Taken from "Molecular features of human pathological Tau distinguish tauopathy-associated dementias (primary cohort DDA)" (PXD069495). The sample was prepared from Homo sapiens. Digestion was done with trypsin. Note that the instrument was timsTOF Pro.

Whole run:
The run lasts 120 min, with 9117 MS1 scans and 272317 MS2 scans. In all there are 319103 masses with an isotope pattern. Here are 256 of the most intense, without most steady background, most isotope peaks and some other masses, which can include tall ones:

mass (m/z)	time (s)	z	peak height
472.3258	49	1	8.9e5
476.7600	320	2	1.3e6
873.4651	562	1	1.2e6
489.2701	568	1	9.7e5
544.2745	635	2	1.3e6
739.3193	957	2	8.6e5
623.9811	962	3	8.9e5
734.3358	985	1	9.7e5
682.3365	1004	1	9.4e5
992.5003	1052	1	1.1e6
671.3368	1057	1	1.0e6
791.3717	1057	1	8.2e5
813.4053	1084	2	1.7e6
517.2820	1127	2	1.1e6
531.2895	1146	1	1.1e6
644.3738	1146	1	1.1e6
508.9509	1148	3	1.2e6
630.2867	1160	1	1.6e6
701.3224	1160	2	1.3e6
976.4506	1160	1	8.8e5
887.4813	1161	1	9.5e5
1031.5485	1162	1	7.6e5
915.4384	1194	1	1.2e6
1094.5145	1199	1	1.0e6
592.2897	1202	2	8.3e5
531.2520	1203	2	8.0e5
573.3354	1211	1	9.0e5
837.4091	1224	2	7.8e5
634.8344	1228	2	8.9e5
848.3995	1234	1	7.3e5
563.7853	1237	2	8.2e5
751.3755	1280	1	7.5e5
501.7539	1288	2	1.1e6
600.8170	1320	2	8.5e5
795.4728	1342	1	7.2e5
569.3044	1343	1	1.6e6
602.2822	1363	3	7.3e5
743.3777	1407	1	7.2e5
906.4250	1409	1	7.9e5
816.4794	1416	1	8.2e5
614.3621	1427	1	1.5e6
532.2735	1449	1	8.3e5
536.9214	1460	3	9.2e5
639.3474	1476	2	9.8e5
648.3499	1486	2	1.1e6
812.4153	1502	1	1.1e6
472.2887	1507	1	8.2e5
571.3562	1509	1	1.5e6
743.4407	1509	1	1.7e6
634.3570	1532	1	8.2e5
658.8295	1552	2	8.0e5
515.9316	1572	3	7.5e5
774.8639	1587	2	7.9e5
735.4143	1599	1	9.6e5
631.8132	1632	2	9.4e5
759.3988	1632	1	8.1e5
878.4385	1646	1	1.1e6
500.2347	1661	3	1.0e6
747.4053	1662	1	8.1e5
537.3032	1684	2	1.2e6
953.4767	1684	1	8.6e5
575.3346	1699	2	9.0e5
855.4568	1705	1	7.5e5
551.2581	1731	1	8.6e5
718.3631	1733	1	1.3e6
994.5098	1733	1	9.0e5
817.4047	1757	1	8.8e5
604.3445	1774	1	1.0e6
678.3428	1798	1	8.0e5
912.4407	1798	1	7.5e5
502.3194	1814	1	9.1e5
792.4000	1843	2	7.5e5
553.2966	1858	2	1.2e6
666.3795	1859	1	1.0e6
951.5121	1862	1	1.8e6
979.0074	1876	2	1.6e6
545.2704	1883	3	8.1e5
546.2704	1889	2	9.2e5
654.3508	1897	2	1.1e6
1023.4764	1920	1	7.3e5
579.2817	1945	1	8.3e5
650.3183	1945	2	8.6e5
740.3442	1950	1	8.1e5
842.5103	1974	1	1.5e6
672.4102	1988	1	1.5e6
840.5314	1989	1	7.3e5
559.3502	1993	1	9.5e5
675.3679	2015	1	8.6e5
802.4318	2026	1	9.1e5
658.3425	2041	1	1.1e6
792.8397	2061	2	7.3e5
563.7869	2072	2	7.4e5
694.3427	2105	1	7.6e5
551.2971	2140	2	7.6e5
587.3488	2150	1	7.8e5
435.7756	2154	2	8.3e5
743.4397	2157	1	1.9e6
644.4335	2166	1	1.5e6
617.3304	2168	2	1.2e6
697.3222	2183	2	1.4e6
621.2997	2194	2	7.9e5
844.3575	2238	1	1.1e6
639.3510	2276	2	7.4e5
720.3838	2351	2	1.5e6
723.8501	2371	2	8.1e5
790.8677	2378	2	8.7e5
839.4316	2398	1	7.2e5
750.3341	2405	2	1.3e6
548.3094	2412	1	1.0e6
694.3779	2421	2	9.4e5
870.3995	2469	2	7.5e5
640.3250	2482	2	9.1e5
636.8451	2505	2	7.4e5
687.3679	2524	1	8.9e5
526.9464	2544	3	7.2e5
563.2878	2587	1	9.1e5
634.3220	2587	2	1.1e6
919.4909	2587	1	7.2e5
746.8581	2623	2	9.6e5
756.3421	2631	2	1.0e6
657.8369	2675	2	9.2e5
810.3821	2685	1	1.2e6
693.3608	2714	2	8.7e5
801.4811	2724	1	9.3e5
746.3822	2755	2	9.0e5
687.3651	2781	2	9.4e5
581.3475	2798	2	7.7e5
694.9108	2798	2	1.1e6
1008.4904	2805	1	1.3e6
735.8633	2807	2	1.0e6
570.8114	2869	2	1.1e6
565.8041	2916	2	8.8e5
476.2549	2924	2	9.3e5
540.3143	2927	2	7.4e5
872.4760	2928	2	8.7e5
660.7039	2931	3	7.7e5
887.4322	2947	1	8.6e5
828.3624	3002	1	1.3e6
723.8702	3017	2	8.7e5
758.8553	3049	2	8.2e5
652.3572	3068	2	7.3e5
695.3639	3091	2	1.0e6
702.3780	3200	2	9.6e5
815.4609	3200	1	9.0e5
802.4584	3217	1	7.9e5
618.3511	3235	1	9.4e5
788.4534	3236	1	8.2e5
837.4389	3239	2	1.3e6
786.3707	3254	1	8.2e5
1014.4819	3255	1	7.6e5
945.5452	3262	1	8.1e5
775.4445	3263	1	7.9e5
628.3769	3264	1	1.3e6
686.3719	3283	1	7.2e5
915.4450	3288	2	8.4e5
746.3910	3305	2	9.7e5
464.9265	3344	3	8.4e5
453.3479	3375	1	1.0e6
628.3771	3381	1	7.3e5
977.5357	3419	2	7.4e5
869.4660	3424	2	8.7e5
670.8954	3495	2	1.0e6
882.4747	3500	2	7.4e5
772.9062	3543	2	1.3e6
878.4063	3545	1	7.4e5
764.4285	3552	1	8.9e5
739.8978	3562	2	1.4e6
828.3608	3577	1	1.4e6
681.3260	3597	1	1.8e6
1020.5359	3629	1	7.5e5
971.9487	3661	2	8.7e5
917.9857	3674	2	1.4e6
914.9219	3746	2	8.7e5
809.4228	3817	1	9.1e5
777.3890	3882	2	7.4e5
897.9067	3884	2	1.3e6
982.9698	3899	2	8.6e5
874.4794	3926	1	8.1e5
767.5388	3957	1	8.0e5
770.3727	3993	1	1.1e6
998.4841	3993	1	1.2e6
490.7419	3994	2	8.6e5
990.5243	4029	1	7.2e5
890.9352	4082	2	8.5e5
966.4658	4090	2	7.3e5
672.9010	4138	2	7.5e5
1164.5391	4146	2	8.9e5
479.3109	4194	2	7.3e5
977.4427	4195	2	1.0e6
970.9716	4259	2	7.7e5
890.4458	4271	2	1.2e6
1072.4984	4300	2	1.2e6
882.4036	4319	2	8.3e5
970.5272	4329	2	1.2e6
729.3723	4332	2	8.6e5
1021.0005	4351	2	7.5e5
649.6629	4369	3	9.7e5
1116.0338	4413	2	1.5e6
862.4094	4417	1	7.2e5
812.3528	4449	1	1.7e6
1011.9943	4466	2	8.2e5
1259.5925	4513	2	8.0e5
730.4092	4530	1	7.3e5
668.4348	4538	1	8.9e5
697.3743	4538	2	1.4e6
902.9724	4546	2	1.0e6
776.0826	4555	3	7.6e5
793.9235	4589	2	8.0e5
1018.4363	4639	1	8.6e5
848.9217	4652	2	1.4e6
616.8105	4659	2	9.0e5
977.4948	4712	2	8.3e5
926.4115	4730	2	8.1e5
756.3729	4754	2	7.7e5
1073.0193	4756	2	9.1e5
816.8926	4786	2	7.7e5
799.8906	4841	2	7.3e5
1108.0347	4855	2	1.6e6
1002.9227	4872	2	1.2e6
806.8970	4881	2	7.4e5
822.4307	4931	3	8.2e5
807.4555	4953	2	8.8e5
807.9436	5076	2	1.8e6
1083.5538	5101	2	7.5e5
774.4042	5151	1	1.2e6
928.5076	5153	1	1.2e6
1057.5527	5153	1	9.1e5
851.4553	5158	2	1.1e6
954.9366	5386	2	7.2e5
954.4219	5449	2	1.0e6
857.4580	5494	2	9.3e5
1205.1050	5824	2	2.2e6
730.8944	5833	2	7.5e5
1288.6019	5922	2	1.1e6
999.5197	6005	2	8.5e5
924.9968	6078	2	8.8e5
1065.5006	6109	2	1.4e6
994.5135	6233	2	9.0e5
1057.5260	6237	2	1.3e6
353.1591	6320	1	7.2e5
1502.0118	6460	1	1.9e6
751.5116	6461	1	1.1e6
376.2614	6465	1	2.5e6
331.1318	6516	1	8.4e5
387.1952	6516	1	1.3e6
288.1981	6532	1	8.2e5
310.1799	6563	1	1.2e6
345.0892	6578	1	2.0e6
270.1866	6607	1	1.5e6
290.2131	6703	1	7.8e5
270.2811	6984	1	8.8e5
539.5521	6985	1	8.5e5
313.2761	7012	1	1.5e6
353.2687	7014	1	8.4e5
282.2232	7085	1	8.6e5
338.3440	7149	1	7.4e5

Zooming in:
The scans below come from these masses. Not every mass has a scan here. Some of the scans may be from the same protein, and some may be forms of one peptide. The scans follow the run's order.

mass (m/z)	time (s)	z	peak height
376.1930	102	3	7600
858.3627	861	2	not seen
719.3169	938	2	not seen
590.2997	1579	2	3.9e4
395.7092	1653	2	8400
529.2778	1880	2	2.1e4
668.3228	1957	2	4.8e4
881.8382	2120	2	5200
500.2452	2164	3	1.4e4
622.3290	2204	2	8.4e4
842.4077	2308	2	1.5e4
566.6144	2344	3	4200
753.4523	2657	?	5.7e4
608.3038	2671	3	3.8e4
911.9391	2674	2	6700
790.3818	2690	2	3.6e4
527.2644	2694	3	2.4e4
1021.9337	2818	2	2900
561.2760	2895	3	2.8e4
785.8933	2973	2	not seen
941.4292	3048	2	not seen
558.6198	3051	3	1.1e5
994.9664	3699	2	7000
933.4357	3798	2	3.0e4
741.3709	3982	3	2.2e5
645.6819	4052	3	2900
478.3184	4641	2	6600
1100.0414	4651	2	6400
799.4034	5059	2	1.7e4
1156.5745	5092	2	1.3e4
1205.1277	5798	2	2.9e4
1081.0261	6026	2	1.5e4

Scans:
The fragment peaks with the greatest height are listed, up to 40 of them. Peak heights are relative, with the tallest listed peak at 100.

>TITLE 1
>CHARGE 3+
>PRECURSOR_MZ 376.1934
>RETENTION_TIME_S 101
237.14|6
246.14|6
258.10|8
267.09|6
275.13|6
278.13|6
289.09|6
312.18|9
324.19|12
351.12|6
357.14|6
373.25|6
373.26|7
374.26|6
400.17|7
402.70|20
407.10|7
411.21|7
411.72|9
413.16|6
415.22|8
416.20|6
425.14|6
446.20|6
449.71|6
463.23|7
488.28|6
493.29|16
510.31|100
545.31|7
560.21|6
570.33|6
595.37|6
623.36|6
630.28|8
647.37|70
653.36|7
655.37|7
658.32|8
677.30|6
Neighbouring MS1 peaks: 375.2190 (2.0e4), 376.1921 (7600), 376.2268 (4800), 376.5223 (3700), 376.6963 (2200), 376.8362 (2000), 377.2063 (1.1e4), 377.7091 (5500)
Fragment ions:
ion	m/z
y3 +VVR	373.26
y4 +H	510.31
y5 +H	647.37
y5 2+	324.19
y6 2+ +C[+71.0371]	411.21
y4-NH3	493.29
y6-NH3 2+	402.70
int(TC[+71.0371]H)	413.16
Best hit: GFTC[+71.0371]HHVVR
Confidence in the match: high

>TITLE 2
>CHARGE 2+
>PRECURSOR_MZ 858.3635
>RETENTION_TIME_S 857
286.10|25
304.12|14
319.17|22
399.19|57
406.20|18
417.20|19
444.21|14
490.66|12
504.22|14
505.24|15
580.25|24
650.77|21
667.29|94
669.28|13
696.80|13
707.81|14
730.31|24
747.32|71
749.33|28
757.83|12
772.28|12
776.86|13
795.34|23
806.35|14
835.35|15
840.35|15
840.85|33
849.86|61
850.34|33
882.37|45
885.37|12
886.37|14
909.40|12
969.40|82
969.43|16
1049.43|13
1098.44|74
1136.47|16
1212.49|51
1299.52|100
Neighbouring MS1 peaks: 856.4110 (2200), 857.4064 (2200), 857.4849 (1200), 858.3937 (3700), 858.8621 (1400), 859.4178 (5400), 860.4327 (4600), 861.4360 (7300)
Fragment ions:
ion	m/z
y3 +SGR	319.17
y4 +S	406.20
y5 +C[+71.0371]	580.25
y6 +S	667.29
y7 +Q	795.34
y8 +S	882.37
y9 +S	969.40
y10 +E	1098.44
y11 +N	1212.49
y12 +S	1299.52
b4	417.20
b5 +S	504.22
b7 +NE	747.32
b10 +SSQ	1049.43
b11 +S	1136.47
b3-H2O	286.10
b4-H2O	399.19
parent-NH3 2+	849.86
int(ISNE)	444.21
Best hit: DSTISNESSQSC[+71.0371]SSGR
Confidence in the match: high

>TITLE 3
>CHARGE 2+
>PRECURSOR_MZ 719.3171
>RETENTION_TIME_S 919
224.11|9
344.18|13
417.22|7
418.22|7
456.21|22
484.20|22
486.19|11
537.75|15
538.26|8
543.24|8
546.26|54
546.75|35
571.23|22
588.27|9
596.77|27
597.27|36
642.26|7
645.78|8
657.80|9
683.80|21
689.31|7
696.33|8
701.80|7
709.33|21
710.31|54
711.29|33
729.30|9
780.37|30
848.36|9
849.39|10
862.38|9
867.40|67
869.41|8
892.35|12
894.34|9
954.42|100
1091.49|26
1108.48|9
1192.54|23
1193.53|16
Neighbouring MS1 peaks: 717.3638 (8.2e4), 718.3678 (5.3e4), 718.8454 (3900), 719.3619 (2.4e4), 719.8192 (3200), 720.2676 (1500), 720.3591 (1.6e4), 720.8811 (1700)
Fragment ions:
ion	m/z
y3 +NQR	417.22
y4 +E	546.26
y5 +Y	709.33
y6 +A	780.37
y7 +S	867.40
y8 +S	954.42
y9 +H	1091.49
y10 +T	1192.54
y10 2+	596.77
y11 2+ +C[+71.0371]	683.80
b4	484.20
b5 +S	571.23
b7 +SA	729.30
b8 +Y	892.35
y7-H2O	849.39
y10-NH3 2+	588.27
b7-H2O	711.29
a4	456.21
a5	543.24
parent-H2O 2+	710.31
y10 2+ M+1	597.27
Best hit: AC[+71.0371]THSSAYENQR
Confidence in the match: high

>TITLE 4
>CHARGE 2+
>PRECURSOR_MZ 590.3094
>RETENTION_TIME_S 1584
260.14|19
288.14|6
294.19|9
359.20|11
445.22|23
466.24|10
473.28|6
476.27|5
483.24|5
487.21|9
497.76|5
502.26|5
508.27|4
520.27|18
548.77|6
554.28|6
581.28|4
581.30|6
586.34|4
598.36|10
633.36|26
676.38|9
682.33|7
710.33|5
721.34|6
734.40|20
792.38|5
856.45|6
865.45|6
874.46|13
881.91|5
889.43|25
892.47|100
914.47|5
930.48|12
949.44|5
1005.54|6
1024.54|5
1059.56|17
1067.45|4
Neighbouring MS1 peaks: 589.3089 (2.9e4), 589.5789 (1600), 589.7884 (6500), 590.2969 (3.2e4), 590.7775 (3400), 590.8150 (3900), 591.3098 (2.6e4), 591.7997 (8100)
Fragment ions:
ion	m/z
y6	520.27
y7 +L	633.36
y8 +T	734.40
y10 +GT	892.47
y11 +I	1005.54
b2 +C[+71.0371]I	288.14
y6-H2O	502.26
y10-H2O	874.46
a2	260.14
parent-H2O 2+	581.30
Best hit: C[+71.0371]IGTTLGAASSK
Confidence in the match: fairly high

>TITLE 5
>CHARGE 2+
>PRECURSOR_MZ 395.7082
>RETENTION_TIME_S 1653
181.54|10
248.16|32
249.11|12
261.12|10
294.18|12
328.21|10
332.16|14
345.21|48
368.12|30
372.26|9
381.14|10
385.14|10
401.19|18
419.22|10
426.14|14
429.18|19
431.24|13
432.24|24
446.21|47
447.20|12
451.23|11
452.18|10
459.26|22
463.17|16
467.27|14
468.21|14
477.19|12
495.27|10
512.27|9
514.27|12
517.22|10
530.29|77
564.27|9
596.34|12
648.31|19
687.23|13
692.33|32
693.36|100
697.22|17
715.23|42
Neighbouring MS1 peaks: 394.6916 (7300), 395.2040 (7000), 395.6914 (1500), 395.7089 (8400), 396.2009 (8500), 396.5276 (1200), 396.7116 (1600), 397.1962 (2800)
Fragment ions:
ion	m/z
y2 +TK	248.16
y3 +P	345.21
y4 +N	459.26
y5 +A	530.29
y6 +Y	693.36
b2 +PY	261.12
b3 +A	332.16
b4 +N	446.21
b4-NH3	429.18
Best hit: PYANPTK
Confidence in the match: high

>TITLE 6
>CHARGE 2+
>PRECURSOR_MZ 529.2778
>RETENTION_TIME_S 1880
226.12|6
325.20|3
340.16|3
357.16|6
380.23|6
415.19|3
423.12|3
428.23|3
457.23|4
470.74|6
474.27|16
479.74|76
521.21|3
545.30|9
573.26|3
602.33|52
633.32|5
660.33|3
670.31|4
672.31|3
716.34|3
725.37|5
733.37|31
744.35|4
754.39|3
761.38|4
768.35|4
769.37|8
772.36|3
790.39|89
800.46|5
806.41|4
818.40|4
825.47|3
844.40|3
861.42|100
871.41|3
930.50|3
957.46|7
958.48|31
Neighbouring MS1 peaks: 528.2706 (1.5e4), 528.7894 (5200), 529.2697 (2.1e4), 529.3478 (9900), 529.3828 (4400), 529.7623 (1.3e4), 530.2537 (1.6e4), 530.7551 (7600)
Fragment ions:
ion	m/z
y4	474.27
y5 +A	545.30
y6 +G	602.33
y7 +M	733.37
y8 +G	790.39
y9 +A	861.42
y10 +P	958.48
y10 2+	479.74
b9	754.39
y7-NH3	716.34
y9-NH3	844.40
y10-H2O 2+	470.74
int(PAG)	226.12
Best hit: VPAGMGAGLER
Confidence in the match: high

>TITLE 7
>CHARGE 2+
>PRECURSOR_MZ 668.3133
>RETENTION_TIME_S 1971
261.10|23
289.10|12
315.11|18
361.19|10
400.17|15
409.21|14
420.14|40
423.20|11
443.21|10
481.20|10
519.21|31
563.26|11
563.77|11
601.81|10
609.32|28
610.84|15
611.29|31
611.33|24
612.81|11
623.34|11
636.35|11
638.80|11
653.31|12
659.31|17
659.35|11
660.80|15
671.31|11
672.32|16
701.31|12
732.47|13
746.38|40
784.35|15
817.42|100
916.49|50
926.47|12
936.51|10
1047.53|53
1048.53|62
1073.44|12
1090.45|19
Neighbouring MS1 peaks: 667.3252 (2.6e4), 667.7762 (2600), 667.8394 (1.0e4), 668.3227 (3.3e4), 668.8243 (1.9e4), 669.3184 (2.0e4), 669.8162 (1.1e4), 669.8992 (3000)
Fragment ions:
ion	m/z
y5	609.32
y6 +H	746.38
y7 +A	817.42
y7 2+	409.21
y8 +V	916.49
y9 +M	1047.53
y10 2+ +C[+71.0371]	611.29
b2 +NC[+71.0371]	289.10
b3 +M	420.14
b4 +V	519.21
b9	1090.45
a2	261.10
parent-H2O 2+	659.31
int(VAHD)	423.20
y9 M+1	1048.53
Best hit: NC[+71.0371]MVAHDFTVK
Confidence in the match: high

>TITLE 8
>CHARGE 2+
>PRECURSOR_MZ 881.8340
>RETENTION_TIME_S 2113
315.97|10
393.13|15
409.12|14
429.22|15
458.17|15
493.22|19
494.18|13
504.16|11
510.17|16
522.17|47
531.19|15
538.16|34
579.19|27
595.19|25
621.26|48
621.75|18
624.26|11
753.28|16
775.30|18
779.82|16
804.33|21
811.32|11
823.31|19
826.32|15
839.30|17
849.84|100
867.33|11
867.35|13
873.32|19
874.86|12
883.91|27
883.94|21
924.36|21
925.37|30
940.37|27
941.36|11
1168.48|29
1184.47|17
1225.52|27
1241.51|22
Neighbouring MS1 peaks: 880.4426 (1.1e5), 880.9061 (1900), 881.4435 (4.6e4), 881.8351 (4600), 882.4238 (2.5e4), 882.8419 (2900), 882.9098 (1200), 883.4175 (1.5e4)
Fragment ions:
ion	m/z
y4	493.22
y8	867.35
y9 +G	924.36
y11 +PF	1168.48
y12 +G	1225.52
b4	409.12
b5 +E	538.16
b6 +G	595.19
b8 +PF	839.30
y4-CH4SO	429.22
a5	510.17
parent-CH4SO 2+	849.84
parent-NH3 2+	873.32
int(MENM[+15.9949])	522.17
Best hit: M[+31.9898]GGMEGPFGGGMENM[+15.9949]GR
Confidence in the match: very low
Next best: MGGM[+31.9898]EGPFGGGMENM[+15.9949]GR (very low)
Localization is not certain.

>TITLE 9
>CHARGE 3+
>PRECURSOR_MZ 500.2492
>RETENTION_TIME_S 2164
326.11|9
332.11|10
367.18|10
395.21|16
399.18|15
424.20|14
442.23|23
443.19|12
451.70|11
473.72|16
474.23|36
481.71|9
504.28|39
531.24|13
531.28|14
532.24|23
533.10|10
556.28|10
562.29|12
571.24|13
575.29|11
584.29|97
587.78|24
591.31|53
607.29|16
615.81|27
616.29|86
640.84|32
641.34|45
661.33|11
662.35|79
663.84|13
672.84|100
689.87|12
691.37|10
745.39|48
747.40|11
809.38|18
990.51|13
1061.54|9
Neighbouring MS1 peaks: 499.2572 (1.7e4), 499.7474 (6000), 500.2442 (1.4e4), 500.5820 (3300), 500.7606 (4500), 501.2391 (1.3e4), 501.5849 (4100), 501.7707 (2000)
Fragment ions:
ion	m/z
y4	504.28
y5 +S	591.31
y6 +A	662.35
y7 +M[+15.9949]	809.38
y8 2+ +H	473.72
y9 2+ +D	531.24
y10 2+ +L	587.78
y11 2+ +G	616.29
y12 2+ +L	672.84
y7-CH4SO	745.39
y11-CH4SO 2+	584.29
y11-H2O 2+	607.29
y12-CH4SO 2+	640.84
y12-CH4SO 2+ M+1	641.34
Best hit: GPLGLDHM[+15.9949]ASSIER
Confidence in the match: high

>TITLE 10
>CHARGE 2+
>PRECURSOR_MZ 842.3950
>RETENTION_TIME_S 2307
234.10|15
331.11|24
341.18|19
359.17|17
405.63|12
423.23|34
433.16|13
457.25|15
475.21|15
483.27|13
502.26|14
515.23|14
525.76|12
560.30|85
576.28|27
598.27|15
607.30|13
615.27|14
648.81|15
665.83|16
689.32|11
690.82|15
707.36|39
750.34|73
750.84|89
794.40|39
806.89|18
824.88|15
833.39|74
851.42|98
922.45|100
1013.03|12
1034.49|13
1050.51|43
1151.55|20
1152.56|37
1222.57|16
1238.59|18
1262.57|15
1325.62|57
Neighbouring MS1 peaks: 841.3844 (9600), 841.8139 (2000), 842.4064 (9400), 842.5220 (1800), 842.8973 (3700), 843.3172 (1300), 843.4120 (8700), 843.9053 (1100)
Fragment ions:
ion	m/z
y3 +FTR	423.23
y4 +H	560.30
y5 +F	707.36
y6 +S	794.40
y7 +G	851.42
y8 +A	922.45
y9 +Q	1050.51
y9 2+	525.76
y10 +T	1151.55
y10 2+	576.28
y11 +S	1238.59
y12 +S	1325.62
y13 2+ +C[+71.0371]	750.34
y14 2+ +I	806.89
b3 +AIC[+71.0371]	359.17
b8	833.39
b5-H2O	515.23
y13 2+ M+1	750.84
Best hit: AIC[+71.0371]SSTQAGSFHFTR
Confidence in the match: high

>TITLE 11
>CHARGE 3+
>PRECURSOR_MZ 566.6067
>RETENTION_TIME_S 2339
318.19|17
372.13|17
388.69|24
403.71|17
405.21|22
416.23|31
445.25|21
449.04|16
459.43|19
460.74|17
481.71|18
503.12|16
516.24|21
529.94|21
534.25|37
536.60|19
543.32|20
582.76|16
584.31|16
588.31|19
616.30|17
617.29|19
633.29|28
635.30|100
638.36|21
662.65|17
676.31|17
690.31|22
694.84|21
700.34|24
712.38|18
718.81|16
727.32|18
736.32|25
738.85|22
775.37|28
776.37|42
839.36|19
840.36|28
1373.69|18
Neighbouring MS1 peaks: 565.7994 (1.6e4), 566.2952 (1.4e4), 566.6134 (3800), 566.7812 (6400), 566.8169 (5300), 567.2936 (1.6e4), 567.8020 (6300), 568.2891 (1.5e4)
Fragment ions:
ion	m/z
y3 +TER	405.21
y4 +E	534.25
y5 +T	635.30
y7 +GM[+15.9949]	839.36
y12 2+	736.32
b6	712.38
y4-H2O	516.24
y5-H2O	617.29
y12-H2O 2+	727.32
Best hit: LLGHYQFGM[+15.9949]TETER
Confidence in the match: high

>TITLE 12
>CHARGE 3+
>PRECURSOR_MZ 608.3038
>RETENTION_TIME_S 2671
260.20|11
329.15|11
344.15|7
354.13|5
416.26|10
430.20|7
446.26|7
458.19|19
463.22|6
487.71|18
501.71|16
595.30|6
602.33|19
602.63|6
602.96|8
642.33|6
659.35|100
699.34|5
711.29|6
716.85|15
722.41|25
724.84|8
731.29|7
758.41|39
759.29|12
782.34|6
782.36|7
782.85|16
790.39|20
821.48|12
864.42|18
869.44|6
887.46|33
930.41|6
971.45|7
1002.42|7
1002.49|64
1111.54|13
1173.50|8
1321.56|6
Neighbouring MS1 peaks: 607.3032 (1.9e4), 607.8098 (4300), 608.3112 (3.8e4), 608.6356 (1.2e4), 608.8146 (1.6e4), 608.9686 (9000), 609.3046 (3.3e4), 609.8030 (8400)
Fragment ions:
ion	m/z
y2 +IK	260.20
y4 +AD	446.26
y6 +LY	722.41
y7 +V	821.48
y10 2+ +C[+71.0371]GH	595.30
y12 2+ +NE	716.85
y13 2+ +F	790.39
b8	1002.42
b8 2+	501.71
b12 2+	724.84
b13 2+ +D	782.34
parent-NH3 3+	602.63
int(LYAD)	463.22
Best hit: DKFNEC[+71.0371]GHVLYADIK
Confidence in the match: high

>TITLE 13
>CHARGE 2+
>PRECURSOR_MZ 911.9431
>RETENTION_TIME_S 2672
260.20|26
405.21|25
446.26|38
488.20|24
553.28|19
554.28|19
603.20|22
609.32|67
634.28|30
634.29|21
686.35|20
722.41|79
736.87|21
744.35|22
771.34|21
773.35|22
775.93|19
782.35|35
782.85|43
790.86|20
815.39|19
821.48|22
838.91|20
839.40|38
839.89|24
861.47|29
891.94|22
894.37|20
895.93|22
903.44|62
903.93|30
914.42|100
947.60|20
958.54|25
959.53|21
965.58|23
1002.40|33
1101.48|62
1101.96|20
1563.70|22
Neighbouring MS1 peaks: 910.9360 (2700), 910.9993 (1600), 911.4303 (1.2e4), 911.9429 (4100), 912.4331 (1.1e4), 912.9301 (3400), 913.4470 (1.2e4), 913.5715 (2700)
The same neutral mass as scan 12, in a different charge state and at about the same time. The peaks in common include scan 12's b8, b13 2+, y2, y4, y6 and y7.
Fragment ions:
ion	m/z
y2 +IK	260.20
y4 +AD	446.26
y5 +Y	609.32
y6 +L	722.41
y7 +V	821.48
y8 +H	958.54
b5	634.28
b8 +C[+71.0371]GH	1002.40
b9 +V	1101.48
b13	1563.70
b13 2+	782.35
b13-H2O 2+	773.35
parent-NH3 2+	903.44
Best hit: DKFNEC[+71.0371]GHVLYADIK
Confidence in the match: high

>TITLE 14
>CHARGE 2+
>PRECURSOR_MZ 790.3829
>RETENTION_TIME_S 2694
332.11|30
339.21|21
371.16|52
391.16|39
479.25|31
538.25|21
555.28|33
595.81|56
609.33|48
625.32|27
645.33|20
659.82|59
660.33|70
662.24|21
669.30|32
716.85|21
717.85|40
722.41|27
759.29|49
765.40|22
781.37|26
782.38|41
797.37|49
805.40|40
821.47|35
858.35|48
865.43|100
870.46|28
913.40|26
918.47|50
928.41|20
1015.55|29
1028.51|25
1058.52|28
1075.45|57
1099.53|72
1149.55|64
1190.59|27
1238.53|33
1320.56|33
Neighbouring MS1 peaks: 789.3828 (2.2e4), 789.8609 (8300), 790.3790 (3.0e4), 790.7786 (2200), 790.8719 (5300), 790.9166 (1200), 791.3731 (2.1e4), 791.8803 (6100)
Compared with scan 13, the neutral mass is about 243.12 Da lighter. The peaks in common include scan 13's y5, y6 and y7. Shifted by that mass: that scan's b5 to 391.16 (b3 here), b8 to 759.29 (b6 here), b9 to 858.35 (b7 here), b13 to 1320.56 (b11 here).
Fragment ions:
ion	m/z
y5	609.33
y6 +L	722.41
y7 +V	821.47
y9 +GH	1015.55
y11 2+ +EC[+71.0371]	659.82
y12 2+ +N	716.85
b3 +FNE	391.16
b6 +C[+71.0371]GH	759.29
b7 +V	858.35
b11	1320.56
parent-H2O 2+	781.37
y11 2+ M+1	660.33
Best hit: FNEC[+71.0371]GHVLYADIK
Confidence in the match: high

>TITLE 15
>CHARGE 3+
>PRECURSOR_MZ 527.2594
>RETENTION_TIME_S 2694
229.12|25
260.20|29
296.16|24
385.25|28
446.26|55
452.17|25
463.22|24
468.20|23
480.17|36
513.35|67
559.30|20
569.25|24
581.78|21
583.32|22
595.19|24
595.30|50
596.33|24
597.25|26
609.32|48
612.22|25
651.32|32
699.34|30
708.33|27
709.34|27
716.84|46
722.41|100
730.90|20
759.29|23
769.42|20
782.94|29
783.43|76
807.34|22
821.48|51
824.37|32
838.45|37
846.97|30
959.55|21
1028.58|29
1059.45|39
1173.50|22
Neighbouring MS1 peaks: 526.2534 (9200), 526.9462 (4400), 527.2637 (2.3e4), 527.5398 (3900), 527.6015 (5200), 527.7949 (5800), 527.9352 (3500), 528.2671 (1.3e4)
The same neutral mass as scan 14, at another charge and at about the same time. Recurring here: scan 14's b6, y5, y6, y7 and y12 2+.
Fragment ions:
ion	m/z
y2 +IK	260.20
y4 +AD	446.26
y5 +Y	609.32
y6 +L	722.41
y7 +V	821.48
y10 2+ +C[+71.0371]GH	595.30
y12 2+ +NE	716.84
b6	759.29
y5-H2O 2+	296.16
y11-NH3 2+	651.32
b12-H2O 2+	708.33
int(LYAD)	463.22
int(C[+71.0371]GHV)	468.20
Best hit: FNEC[+71.0371]GHVLYADIK
Confidence in the match: high

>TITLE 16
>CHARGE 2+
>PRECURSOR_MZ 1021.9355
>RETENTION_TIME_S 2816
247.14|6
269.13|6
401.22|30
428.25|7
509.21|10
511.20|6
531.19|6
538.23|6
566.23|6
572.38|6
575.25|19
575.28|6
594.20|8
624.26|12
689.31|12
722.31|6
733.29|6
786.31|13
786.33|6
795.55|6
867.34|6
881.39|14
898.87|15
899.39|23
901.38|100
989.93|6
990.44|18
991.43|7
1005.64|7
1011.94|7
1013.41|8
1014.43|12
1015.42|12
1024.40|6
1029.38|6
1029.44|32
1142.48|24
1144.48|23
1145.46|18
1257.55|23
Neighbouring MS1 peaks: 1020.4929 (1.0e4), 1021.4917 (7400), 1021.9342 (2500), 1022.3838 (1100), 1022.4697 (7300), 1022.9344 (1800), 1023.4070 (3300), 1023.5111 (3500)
Fragment ions:
ion	m/z
y3 +PER	401.22
y4 +C[+71.0371]	575.25
y5 +N	689.31
y7 +PD	901.38
y8 +Q	1029.44
y9 +D	1144.48
y10 +L	1257.55
y15 2+	898.87
b2 +FV	247.14
b4 +M[+15.9949]D	509.21
b5 +G	566.23
b7 +GY	786.31
b8 +L	899.39
b9 +D	1014.43
b10 +Q	1142.48
y6-H2O	786.33
b7-CH4SO	722.31
b8-H2O	881.39
a5	538.23
parent-CH4SO 2+	989.93
parent-NH3 2+	1013.41
Best hit: FVM[+15.9949]DGGYLDQPDNC[+71.0371]PER
Confidence in the match: high

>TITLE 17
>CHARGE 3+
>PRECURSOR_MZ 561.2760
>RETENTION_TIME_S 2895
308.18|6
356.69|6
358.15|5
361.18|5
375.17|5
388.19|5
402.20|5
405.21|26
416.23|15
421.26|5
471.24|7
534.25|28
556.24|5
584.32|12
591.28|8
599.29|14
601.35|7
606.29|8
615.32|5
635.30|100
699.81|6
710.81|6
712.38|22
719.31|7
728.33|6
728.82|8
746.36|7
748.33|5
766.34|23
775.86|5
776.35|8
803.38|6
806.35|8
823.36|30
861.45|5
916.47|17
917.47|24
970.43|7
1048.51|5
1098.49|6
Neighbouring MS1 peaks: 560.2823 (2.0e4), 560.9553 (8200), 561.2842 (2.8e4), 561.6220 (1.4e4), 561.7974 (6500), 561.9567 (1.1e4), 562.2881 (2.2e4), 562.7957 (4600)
Against scan 11, the neutral mass is about 15.99 Da lighter. Recurring here: scan 11's b6, y3, y4 and y5. Shifted by that mass, divided by the ion's charge: that scan's y7 to 823.36, y12 2+ to 728.33.
Fragment ions:
ion	m/z
y3 +TER	405.21
y4 +E	534.25
y5 +T	635.30
y6 +M	766.34
y7 +G	823.36
y8 +F	970.43
y9 +Q	1098.49
y11 2+ +HY	699.81
y12 2+ +G	728.33
b4	421.26
b5 +Y	584.32
b6 +Q	712.38
b6 2+	356.69
b8 +FG	916.47
y6-H2O	748.33
y12-H2O 2+	719.31
y13-H2O 2+	775.86
y13-NH3 2+	776.35
int(LGH)	308.18
int(LGHY)	471.24
Best hit: LLGHYQFGMTETER
Confidence in the match: high

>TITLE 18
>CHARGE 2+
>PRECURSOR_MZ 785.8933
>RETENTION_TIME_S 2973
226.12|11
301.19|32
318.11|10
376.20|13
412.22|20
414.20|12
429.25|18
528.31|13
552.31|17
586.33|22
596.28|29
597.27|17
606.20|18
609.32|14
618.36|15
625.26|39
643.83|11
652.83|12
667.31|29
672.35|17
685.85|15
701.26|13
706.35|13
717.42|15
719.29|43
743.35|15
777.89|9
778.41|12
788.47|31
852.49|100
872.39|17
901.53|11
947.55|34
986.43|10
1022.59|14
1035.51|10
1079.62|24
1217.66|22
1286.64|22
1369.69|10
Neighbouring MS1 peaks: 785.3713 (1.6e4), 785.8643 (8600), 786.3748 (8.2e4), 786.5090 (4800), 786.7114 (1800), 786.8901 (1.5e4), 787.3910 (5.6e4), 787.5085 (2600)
Fragment ions:
ion	m/z
y3 +PGK	301.19
y4 +Q	429.25
y5 +V	528.31
y8 +PQV	852.49
y10 +GL	1022.59
y11 +G	1079.62
b3 +MAD	318.11
b6 +C[+71.0371]GG	606.20
b7 +L	719.29
y4-NH3	412.22
b7-H2O	701.26
int(PQVVQ)	552.31
Best hit: MADC[+71.0371]GGLPQVVQPGK
Confidence in the match: high

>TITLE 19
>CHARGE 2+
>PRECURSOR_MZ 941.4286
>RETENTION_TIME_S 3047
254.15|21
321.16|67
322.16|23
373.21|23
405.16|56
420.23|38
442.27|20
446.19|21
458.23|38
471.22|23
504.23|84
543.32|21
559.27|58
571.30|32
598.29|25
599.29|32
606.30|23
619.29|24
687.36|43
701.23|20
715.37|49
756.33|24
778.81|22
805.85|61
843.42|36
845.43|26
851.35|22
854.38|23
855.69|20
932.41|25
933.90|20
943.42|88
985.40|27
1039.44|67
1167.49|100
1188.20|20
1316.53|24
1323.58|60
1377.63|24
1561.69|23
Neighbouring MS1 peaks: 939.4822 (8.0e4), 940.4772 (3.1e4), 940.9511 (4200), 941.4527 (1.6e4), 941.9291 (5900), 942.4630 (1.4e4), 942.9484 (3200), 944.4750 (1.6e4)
Fragment ions:
ion	m/z
y2 +C[+71.0371]K	321.16
y3 +V	420.23
y4 +W	606.30
y8	1039.44
y9 +Q	1167.49
y11 +GV	1323.58
y14 2+ +TGE	805.85
b4	373.21
b6 +GE	559.27
b8 +GV	715.37
b9 +Q	843.42
b15	1561.69
b3-H2O	254.15
b7-H2O	598.29
parent-H2O 2+	932.41
Best hit: SALTGEGVQDGM[+15.9949]NWVC[+71.0371]K
Confidence in the match: high

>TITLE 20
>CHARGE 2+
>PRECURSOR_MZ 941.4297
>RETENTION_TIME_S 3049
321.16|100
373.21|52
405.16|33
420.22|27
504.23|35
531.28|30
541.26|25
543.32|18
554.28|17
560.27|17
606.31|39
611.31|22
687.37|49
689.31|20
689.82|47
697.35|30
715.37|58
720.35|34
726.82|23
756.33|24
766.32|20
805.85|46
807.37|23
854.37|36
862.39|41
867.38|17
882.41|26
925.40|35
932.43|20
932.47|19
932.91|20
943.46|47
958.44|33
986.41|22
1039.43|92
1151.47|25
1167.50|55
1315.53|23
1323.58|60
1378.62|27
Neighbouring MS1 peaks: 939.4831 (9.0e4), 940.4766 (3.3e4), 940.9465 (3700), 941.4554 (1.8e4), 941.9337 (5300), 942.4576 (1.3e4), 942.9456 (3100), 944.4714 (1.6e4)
Same precursor as scan 19 and at about the same time. Shared peaks include scan 19's b8, y2, y3, y4, y8, y9, y11 and y14 2+.
Fragment ions:
ion	m/z
y2 +C[+71.0371]K	321.16
y3 +V	420.22
y4 +W	606.31
y5 +N	720.35
y6 +M[+15.9949]	867.38
y8 +DG	1039.43
y9 +Q	1167.50
y11 +GV	1323.58
y12 2+ +E	726.82
y14 2+ +TG	805.85
y15 2+ +L	862.39
b4	373.21
b8	715.37
b10 +QD	958.44
b6-H2O	541.26
b8-H2O	697.35
a8	687.37
parent-H2O 2+	932.43
parent-NH3 2+	932.91
Best hit: SALTGEGVQDGM[+15.9949]NWVC[+71.0371]K
Confidence in the match: high

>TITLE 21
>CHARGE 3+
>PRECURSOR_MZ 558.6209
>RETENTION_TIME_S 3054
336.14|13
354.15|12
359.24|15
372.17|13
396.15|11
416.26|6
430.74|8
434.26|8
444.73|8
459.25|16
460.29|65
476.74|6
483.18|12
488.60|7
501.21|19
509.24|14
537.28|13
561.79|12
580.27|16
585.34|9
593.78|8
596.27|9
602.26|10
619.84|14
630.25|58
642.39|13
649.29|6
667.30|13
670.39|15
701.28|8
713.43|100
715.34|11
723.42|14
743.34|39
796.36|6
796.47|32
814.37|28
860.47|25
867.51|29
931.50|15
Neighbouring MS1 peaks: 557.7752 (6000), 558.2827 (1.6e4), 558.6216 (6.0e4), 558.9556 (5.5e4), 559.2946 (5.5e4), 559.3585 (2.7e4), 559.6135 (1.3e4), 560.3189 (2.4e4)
Fragment ions: nothing assigned
Best hit: no confident match

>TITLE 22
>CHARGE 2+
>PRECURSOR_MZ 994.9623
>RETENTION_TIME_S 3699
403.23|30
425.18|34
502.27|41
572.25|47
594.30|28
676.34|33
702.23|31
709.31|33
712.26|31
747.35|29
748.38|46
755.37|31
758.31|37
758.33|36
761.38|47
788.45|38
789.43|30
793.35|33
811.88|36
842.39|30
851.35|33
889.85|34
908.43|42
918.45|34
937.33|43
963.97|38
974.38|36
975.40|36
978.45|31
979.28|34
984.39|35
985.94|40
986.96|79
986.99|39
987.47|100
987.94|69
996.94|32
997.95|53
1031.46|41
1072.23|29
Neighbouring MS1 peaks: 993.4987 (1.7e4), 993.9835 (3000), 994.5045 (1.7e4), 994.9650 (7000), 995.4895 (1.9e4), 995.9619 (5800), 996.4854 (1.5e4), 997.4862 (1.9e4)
Fragment ions:
ion	m/z
y15 2+	908.43
b4	425.18
b5 +F	572.25
b6 +W	758.33
b8 +TD	974.38
y14-NH3 2+	842.39
parent-NH3 2+	985.94
Best hit: TADHFWTDPSADELVQR via the M+1 peak
Confidence in the match: very low

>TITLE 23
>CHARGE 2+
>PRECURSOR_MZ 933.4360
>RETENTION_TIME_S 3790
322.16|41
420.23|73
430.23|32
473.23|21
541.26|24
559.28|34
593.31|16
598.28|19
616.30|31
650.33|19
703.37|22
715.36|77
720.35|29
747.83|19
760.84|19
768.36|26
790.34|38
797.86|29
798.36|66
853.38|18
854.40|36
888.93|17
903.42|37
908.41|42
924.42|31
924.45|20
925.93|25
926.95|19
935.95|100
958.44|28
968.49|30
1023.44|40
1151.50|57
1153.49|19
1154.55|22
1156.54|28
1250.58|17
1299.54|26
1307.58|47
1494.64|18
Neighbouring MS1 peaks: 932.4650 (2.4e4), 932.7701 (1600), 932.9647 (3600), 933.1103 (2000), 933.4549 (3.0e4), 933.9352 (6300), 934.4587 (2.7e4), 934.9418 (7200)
Relative to scan 19, the neutral mass is about 15.99 Da lighter. The peaks in common include scan 19's b6, b8 and y3. Moved by the same mass, divided by the ion's charge: scan 19's y8 to 1023.44, y9 to 1151.50, y11 to 1307.58, y14 2+ to 797.86.
Fragment ions:
ion	m/z
y3 +VC[+71.0371]K	420.23
y5 +NW	720.35
y7 +GM	908.41
y8 +D	1023.44
y9 +Q	1151.50
y10 +V	1250.58
y11 +G	1307.58
y14 2+ +TGE	797.86
y15 2+ +L	854.40
b5	430.23
b6 +E	559.28
b7 +G	616.30
b8 +V	715.36
b10 +QD	958.44
b6-H2O	541.26
b7-H2O	598.28
parent-H2O 2+	924.42
Best hit: SALTGEGVQDGMNWVC[+71.0371]K
Confidence in the match: high

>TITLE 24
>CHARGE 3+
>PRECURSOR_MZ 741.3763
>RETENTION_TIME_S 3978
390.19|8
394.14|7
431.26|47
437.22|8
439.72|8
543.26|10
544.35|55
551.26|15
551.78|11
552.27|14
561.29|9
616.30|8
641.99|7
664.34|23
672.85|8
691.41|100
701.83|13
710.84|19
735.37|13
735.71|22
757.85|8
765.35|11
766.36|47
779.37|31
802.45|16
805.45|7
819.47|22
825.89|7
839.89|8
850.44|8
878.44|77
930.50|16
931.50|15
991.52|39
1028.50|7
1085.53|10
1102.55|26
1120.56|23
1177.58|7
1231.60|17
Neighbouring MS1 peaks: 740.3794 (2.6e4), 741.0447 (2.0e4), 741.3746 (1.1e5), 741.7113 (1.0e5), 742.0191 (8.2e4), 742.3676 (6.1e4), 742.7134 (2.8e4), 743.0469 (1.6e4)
Fragment ions: nothing assigned
Best hit: no peptide assigned

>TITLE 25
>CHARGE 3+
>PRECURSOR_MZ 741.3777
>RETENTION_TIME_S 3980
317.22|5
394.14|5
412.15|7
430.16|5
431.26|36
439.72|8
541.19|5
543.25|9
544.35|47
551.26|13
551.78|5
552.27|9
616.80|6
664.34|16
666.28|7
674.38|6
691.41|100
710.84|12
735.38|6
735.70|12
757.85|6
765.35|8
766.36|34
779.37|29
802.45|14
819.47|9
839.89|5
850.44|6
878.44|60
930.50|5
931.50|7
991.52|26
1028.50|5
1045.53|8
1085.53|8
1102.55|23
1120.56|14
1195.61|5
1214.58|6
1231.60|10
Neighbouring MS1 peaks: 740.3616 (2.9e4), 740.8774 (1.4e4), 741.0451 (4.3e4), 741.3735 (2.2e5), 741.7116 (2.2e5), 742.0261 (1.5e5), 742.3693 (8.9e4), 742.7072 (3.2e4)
Fragment ions:
ion	m/z
y6	779.37
y7 +V	878.44
y7 2+	439.72
y8 +I	991.52
b10	1231.60
b10-NH3	1214.58
parent-H2O 3+	735.38
parent-NH3 3+	735.70
Best hit: [+26.0157]-FITDNTVEERIVERAEM[+15.9949]K
Confidence in the match: very low

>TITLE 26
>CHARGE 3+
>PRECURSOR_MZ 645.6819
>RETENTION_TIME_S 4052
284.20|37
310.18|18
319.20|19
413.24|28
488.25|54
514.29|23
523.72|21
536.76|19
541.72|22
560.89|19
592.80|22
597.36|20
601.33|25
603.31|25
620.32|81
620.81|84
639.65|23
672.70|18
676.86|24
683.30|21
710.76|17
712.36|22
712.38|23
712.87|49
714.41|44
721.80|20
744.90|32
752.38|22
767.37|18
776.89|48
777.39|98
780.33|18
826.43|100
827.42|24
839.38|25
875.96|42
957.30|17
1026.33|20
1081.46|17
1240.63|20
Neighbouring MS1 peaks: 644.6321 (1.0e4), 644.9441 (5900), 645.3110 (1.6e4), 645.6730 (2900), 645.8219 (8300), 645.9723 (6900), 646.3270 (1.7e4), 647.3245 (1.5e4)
Fragment ions:
ion	m/z
y4	488.25
y5 +L	601.33
y6 +L	714.41
y11 2+	620.32
y12 2+ +L	676.86
y13 2+ +A	712.38
y14 2+ +E	776.89
y15 2+ +V	826.43
y16 2+ +V	875.96
b3 +LAV	284.20
y14-CH4SO 2+	744.90
int(VEAL)	413.24
Best hit: LAVVEALGPM[+15.9949]SHLLPSER
Confidence in the match: high

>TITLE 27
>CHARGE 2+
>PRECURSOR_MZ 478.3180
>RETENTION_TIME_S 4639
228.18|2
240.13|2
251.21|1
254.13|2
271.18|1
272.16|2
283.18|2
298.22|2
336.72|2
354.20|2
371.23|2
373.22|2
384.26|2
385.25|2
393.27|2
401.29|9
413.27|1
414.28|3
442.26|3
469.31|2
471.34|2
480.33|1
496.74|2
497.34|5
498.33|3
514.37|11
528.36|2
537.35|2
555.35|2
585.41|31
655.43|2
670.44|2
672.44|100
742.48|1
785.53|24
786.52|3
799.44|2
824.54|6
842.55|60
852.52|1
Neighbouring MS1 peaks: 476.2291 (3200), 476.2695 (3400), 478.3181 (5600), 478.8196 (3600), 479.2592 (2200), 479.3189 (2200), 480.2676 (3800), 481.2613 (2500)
Fragment ions:
ion	m/z
y3 +LLR	401.29
y4 +L	514.37
y5 +A	585.41
y6 +S	672.44
y6 2+	336.72
y7 +L	785.53
y7 2+	393.27
y8 +G	842.55
b4	371.23
b6 +AL	555.35
y2-NH3	271.18
y3-NH3	384.26
y4-NH3	497.34
y8-H2O	824.54
b6-H2O	537.35
parent-H2O 2+	469.31
int(LSA)	272.16
int(ALL)	298.22
int(LSAL)	385.25
Best hit: LGLSALLLR
Confidence in the match: high

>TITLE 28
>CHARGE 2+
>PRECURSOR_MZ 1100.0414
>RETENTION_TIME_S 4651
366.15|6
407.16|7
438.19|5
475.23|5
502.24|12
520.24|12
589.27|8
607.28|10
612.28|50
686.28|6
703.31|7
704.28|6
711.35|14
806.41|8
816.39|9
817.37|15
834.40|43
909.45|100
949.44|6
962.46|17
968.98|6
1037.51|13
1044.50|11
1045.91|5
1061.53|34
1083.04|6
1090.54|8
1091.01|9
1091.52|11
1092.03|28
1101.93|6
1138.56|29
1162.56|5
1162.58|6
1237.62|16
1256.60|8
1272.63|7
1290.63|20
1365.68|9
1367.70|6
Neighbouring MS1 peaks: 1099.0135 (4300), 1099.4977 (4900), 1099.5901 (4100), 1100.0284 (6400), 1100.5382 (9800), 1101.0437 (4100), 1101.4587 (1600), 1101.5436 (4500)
Fragment ions:
ion	m/z
y5	612.28
y6 +V	711.35
y8 +PT	909.45
y9 +Q	1037.51
y10 +T	1138.56
y11 +V	1237.62
y12 +Q	1365.68
y18 2+	968.98
b4	407.16
b5 +L	520.24
b6 +S	607.28
b8 +NL	834.40
b9 +Q	962.46
b10 +V	1061.53
b11 +T	1162.58
b12 +Q	1290.63
b5-H2O	502.24
b6-H2O	589.27
b7-H2O	703.31
b7-NH3	704.28
b8-H2O	816.39
b8-NH3	817.37
b10-NH3	1044.50
b12-H2O	1272.63
a8	806.41
parent-NH3 2+	1091.52
Best hit: DFGSLSNLQVTQPTVGM[+15.9949]NFK
Confidence in the match: high

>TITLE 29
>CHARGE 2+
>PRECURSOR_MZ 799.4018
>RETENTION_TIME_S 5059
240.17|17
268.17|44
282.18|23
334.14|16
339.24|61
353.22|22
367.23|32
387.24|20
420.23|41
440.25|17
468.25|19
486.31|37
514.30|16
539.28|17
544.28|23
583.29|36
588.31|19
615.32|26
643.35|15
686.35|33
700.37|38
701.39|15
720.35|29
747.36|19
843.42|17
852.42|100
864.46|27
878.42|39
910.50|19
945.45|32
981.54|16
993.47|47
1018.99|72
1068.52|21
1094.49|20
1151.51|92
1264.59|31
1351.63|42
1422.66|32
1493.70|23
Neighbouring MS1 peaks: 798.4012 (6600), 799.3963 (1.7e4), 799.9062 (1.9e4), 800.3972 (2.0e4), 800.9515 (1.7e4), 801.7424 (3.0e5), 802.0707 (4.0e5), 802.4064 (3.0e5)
Fragment ions:
ion	m/z
y5	588.31
y6 +L	701.39
y7 +Y	864.46
Best hit: FSEGALEYLANLDR
Confidence in the match: low

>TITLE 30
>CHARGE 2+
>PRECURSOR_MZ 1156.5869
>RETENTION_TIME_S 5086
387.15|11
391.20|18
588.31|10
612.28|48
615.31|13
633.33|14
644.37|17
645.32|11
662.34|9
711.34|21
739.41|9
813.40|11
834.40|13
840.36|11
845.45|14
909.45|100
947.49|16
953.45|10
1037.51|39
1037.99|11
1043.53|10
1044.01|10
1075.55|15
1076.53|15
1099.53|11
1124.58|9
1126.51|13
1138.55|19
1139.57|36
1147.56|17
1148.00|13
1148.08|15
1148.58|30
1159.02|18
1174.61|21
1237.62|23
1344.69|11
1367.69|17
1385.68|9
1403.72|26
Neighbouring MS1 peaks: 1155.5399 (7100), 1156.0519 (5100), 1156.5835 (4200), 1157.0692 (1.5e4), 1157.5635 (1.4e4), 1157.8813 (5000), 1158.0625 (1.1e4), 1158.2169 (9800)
Relative to scan 28, the neutral mass is about 113.09 Da heavier. Recurring here: scan 28's y5, y6, y8, y9, y10 and y11. Shifted by that mass: that scan's b5 to 633.33 (b6 here), b8 to 947.49 (b9 here), b9 to 1075.55 (b10 here), b10 to 1174.61 (b11 here), b12 to 1403.72 (b13 here).
Fragment ions:
ion	m/z
y5	612.28
y6 +V	711.34
y8 +PT	909.45
y9 +Q	1037.51
y10 +T	1138.55
y11 +V	1237.62
b6	633.33
b8 +SN	834.40
b9 +L	947.49
b10 +Q	1075.55
b11 +V	1174.61
b13 +TQ	1403.72
y3-NH3	391.20
y8-CH4SO	845.45
b6-H2O	615.31
b13-H2O	1385.68
parent-CH4SO 2+	1124.58
parent-H2O 2+	1147.56
parent-NH3 2+	1148.08
parent-NH3 2+ M+1	1148.58
Best hit: LDFGSLSNLQVTQPTVGM[+15.9949]NFK
Confidence in the match: fairly high

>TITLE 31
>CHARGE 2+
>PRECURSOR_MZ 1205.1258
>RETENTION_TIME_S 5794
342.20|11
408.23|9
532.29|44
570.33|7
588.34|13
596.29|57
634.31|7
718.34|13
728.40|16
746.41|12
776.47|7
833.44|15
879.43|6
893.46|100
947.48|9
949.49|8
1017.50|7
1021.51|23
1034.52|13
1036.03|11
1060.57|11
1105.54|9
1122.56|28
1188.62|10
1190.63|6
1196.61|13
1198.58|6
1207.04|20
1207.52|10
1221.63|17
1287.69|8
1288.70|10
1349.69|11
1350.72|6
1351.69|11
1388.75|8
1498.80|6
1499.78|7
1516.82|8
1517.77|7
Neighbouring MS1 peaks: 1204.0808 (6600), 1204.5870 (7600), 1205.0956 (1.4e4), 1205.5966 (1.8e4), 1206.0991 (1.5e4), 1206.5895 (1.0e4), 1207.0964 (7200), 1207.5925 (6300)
Fragment ions:
ion	m/z
y3 +NFK	408.23
y5 +GM	596.29
y8 +PTV	893.46
y9 +Q	1021.51
y10 +T	1122.56
y11 +V	1221.63
y12 +Q	1349.69
y19 2+	1034.52
b3 +LLD	342.20
b7	746.41
b8 +S	833.44
b9 +N	947.48
b10 +L	1060.57
b11 +Q	1188.62
b12 +V	1287.69
b13 +T	1388.75
b14 +Q	1516.82
y10-NH3	1105.54
b7-H2O	728.40
b14-H2O	1498.80
b14-NH3	1499.78
parent-NH3 2+	1196.61
b12 M+1	1288.70
Best hit: LLDFGSLSNLQVTQPTVGMNFK
Confidence in the match: high

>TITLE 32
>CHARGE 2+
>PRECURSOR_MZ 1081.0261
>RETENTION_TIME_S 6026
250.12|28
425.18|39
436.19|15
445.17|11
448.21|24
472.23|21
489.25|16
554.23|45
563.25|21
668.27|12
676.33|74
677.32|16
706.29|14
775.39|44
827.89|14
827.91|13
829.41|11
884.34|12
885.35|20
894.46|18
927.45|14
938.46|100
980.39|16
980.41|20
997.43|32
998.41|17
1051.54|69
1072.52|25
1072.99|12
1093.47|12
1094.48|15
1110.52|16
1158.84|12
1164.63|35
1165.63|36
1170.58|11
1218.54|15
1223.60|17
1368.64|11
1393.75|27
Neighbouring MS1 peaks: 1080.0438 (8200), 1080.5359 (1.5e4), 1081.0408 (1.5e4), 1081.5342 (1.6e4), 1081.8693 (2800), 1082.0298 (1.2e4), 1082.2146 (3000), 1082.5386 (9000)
Fragment ions:
ion	m/z
y4	448.21
y5 +D	563.25
y6 +I	676.33
y7 +V	775.39
y8 +Y	938.46
y9 +I	1051.54
y10 +L	1164.63
b3 +NYF	425.18
b4 +E	554.23
b5 +N	668.27
b7 +TD	884.34
b8 +I	997.43
b9 +L	1110.52
b10 +I	1223.60
b8-NH3	980.39
b9-NH3	1093.47
b11-H2O	1368.64
a2	250.12
parent-NH3 2+	1072.52
y10 M+1	1165.63
Best hit: NYFENTDILIYVIDSADR
Confidence in the match: high

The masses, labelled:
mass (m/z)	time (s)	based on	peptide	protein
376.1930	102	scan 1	GFTC[+71.0371]HHVVR	INSR
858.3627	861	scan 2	DSTISNESSQSC[+71.0371]SSGR	SGSM1
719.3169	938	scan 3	AC[+71.0371]THSSAYENQR	MROH1
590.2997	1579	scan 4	C[+71.0371]IGTTLGAASSK	MROH1
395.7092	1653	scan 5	PYANPTK	HNRNPM
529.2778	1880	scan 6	VPAGMGAGLER	HNRNPM
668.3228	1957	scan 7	NC[+71.0371]MVAHDFTVK	INSR
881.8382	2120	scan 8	M[+31.9898]GGMEGPFGGGMENM[+15.9949]GR (only a guess)	HNRNPM, if the peptide is right
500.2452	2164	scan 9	GPLGLDHM[+15.9949]ASSIER	HNRNPM
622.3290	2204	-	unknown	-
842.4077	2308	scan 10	AIC[+71.0371]SSTQAGSFHFTR	MROH1
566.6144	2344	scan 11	LLGHYQFGM[+15.9949]TETER	SGSM1
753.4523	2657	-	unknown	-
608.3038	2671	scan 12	DKFNEC[+71.0371]GHVLYADIK	HNRNPM
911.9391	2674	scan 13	DKFNEC[+71.0371]GHVLYADIK	HNRNPM
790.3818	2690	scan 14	FNEC[+71.0371]GHVLYADIK	HNRNPM
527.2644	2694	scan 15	FNEC[+71.0371]GHVLYADIK	HNRNPM
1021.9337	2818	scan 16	FVM[+15.9949]DGGYLDQPDNC[+71.0371]PER	INSR
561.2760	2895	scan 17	LLGHYQFGMTETER	SGSM1
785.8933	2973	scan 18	MADC[+71.0371]GGLPQVVQPGK	NDRG3
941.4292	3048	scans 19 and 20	SALTGEGVQDGM[+15.9949]NWVC[+71.0371]K	ARL3
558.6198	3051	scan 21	unknown	-
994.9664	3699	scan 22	TADHFWTDPSADELVQR via the M+1 peak (only a guess)	SGSM1, if the peptide is right
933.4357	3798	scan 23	SALTGEGVQDGMNWVC[+71.0371]K	ARL3
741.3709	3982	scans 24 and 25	[+26.0157]-FITDNTVEERIVERAEM[+15.9949]K (only a guess)	SMARCA5, if the peptide is right
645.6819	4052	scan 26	LAVVEALGPM[+15.9949]SHLLPSER	MROH1
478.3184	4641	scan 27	LGLSALLLR	MROH1
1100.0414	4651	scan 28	DFGSLSNLQVTQPTVGM[+15.9949]NFK	RPS17
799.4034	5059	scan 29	FSEGALEYLANLDR (uncertain)	MROH1, if the peptide is right
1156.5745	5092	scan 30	LDFGSLSNLQVTQPTVGM[+15.9949]NFK	RPS17
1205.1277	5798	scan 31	LLDFGSLSNLQVTQPTVGMNFK	RPS17
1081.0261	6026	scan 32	NYFENTDILIYVIDSADR	ARL3

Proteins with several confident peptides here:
- Scans 1, 7 and 16: 3 peptides of Insulin receptor (INSR, P06213). These scans cover residues 1080-1088, 1164-1174 and 1248-1264 of its 1382 residues.
- Scans 2, 11 and 17: 2 peptides of Small G protein signaling modulator 1 (SGSM1, Q2NKQ1). These scans cover residues 630-643 and 700-715 of its 1148 residues. Scan 22 may belong here too.
- Scans 3, 4, 10, 26 and 27: 5 peptides of Maestro heat-like repeat-containing protein family member 1 (MROH1, Q8NDA8). These scans cover residues 241-258, 651-662, 802-816, 940-948 and 1328-1339 of its 1641 residues. Scan 29 may belong here too.
- Scans 5, 6, 9, 12, 13, 14 and 15: 5 peptides of Heterogeneous nuclear ribonucleoprotein M (HNRNPM, P52272). These scans cover residues 63-69, 458-471, 533-543 and 671-685 of its 730 residues. Scan 8 may belong here too.
- Scans 19, 20, 23 and 32: 2 peptides of ADP-ribosylation factor-like protein 3 (ARL3, P36405). These scans cover residues 80-97 and 159-175 of its 182 residues.
- Scans 28, 30 and 31: 3 peptides of Small ribosomal subunit protein eS17 (RPS17, P08708). These scans cover residues 108-129 of its 135 residues.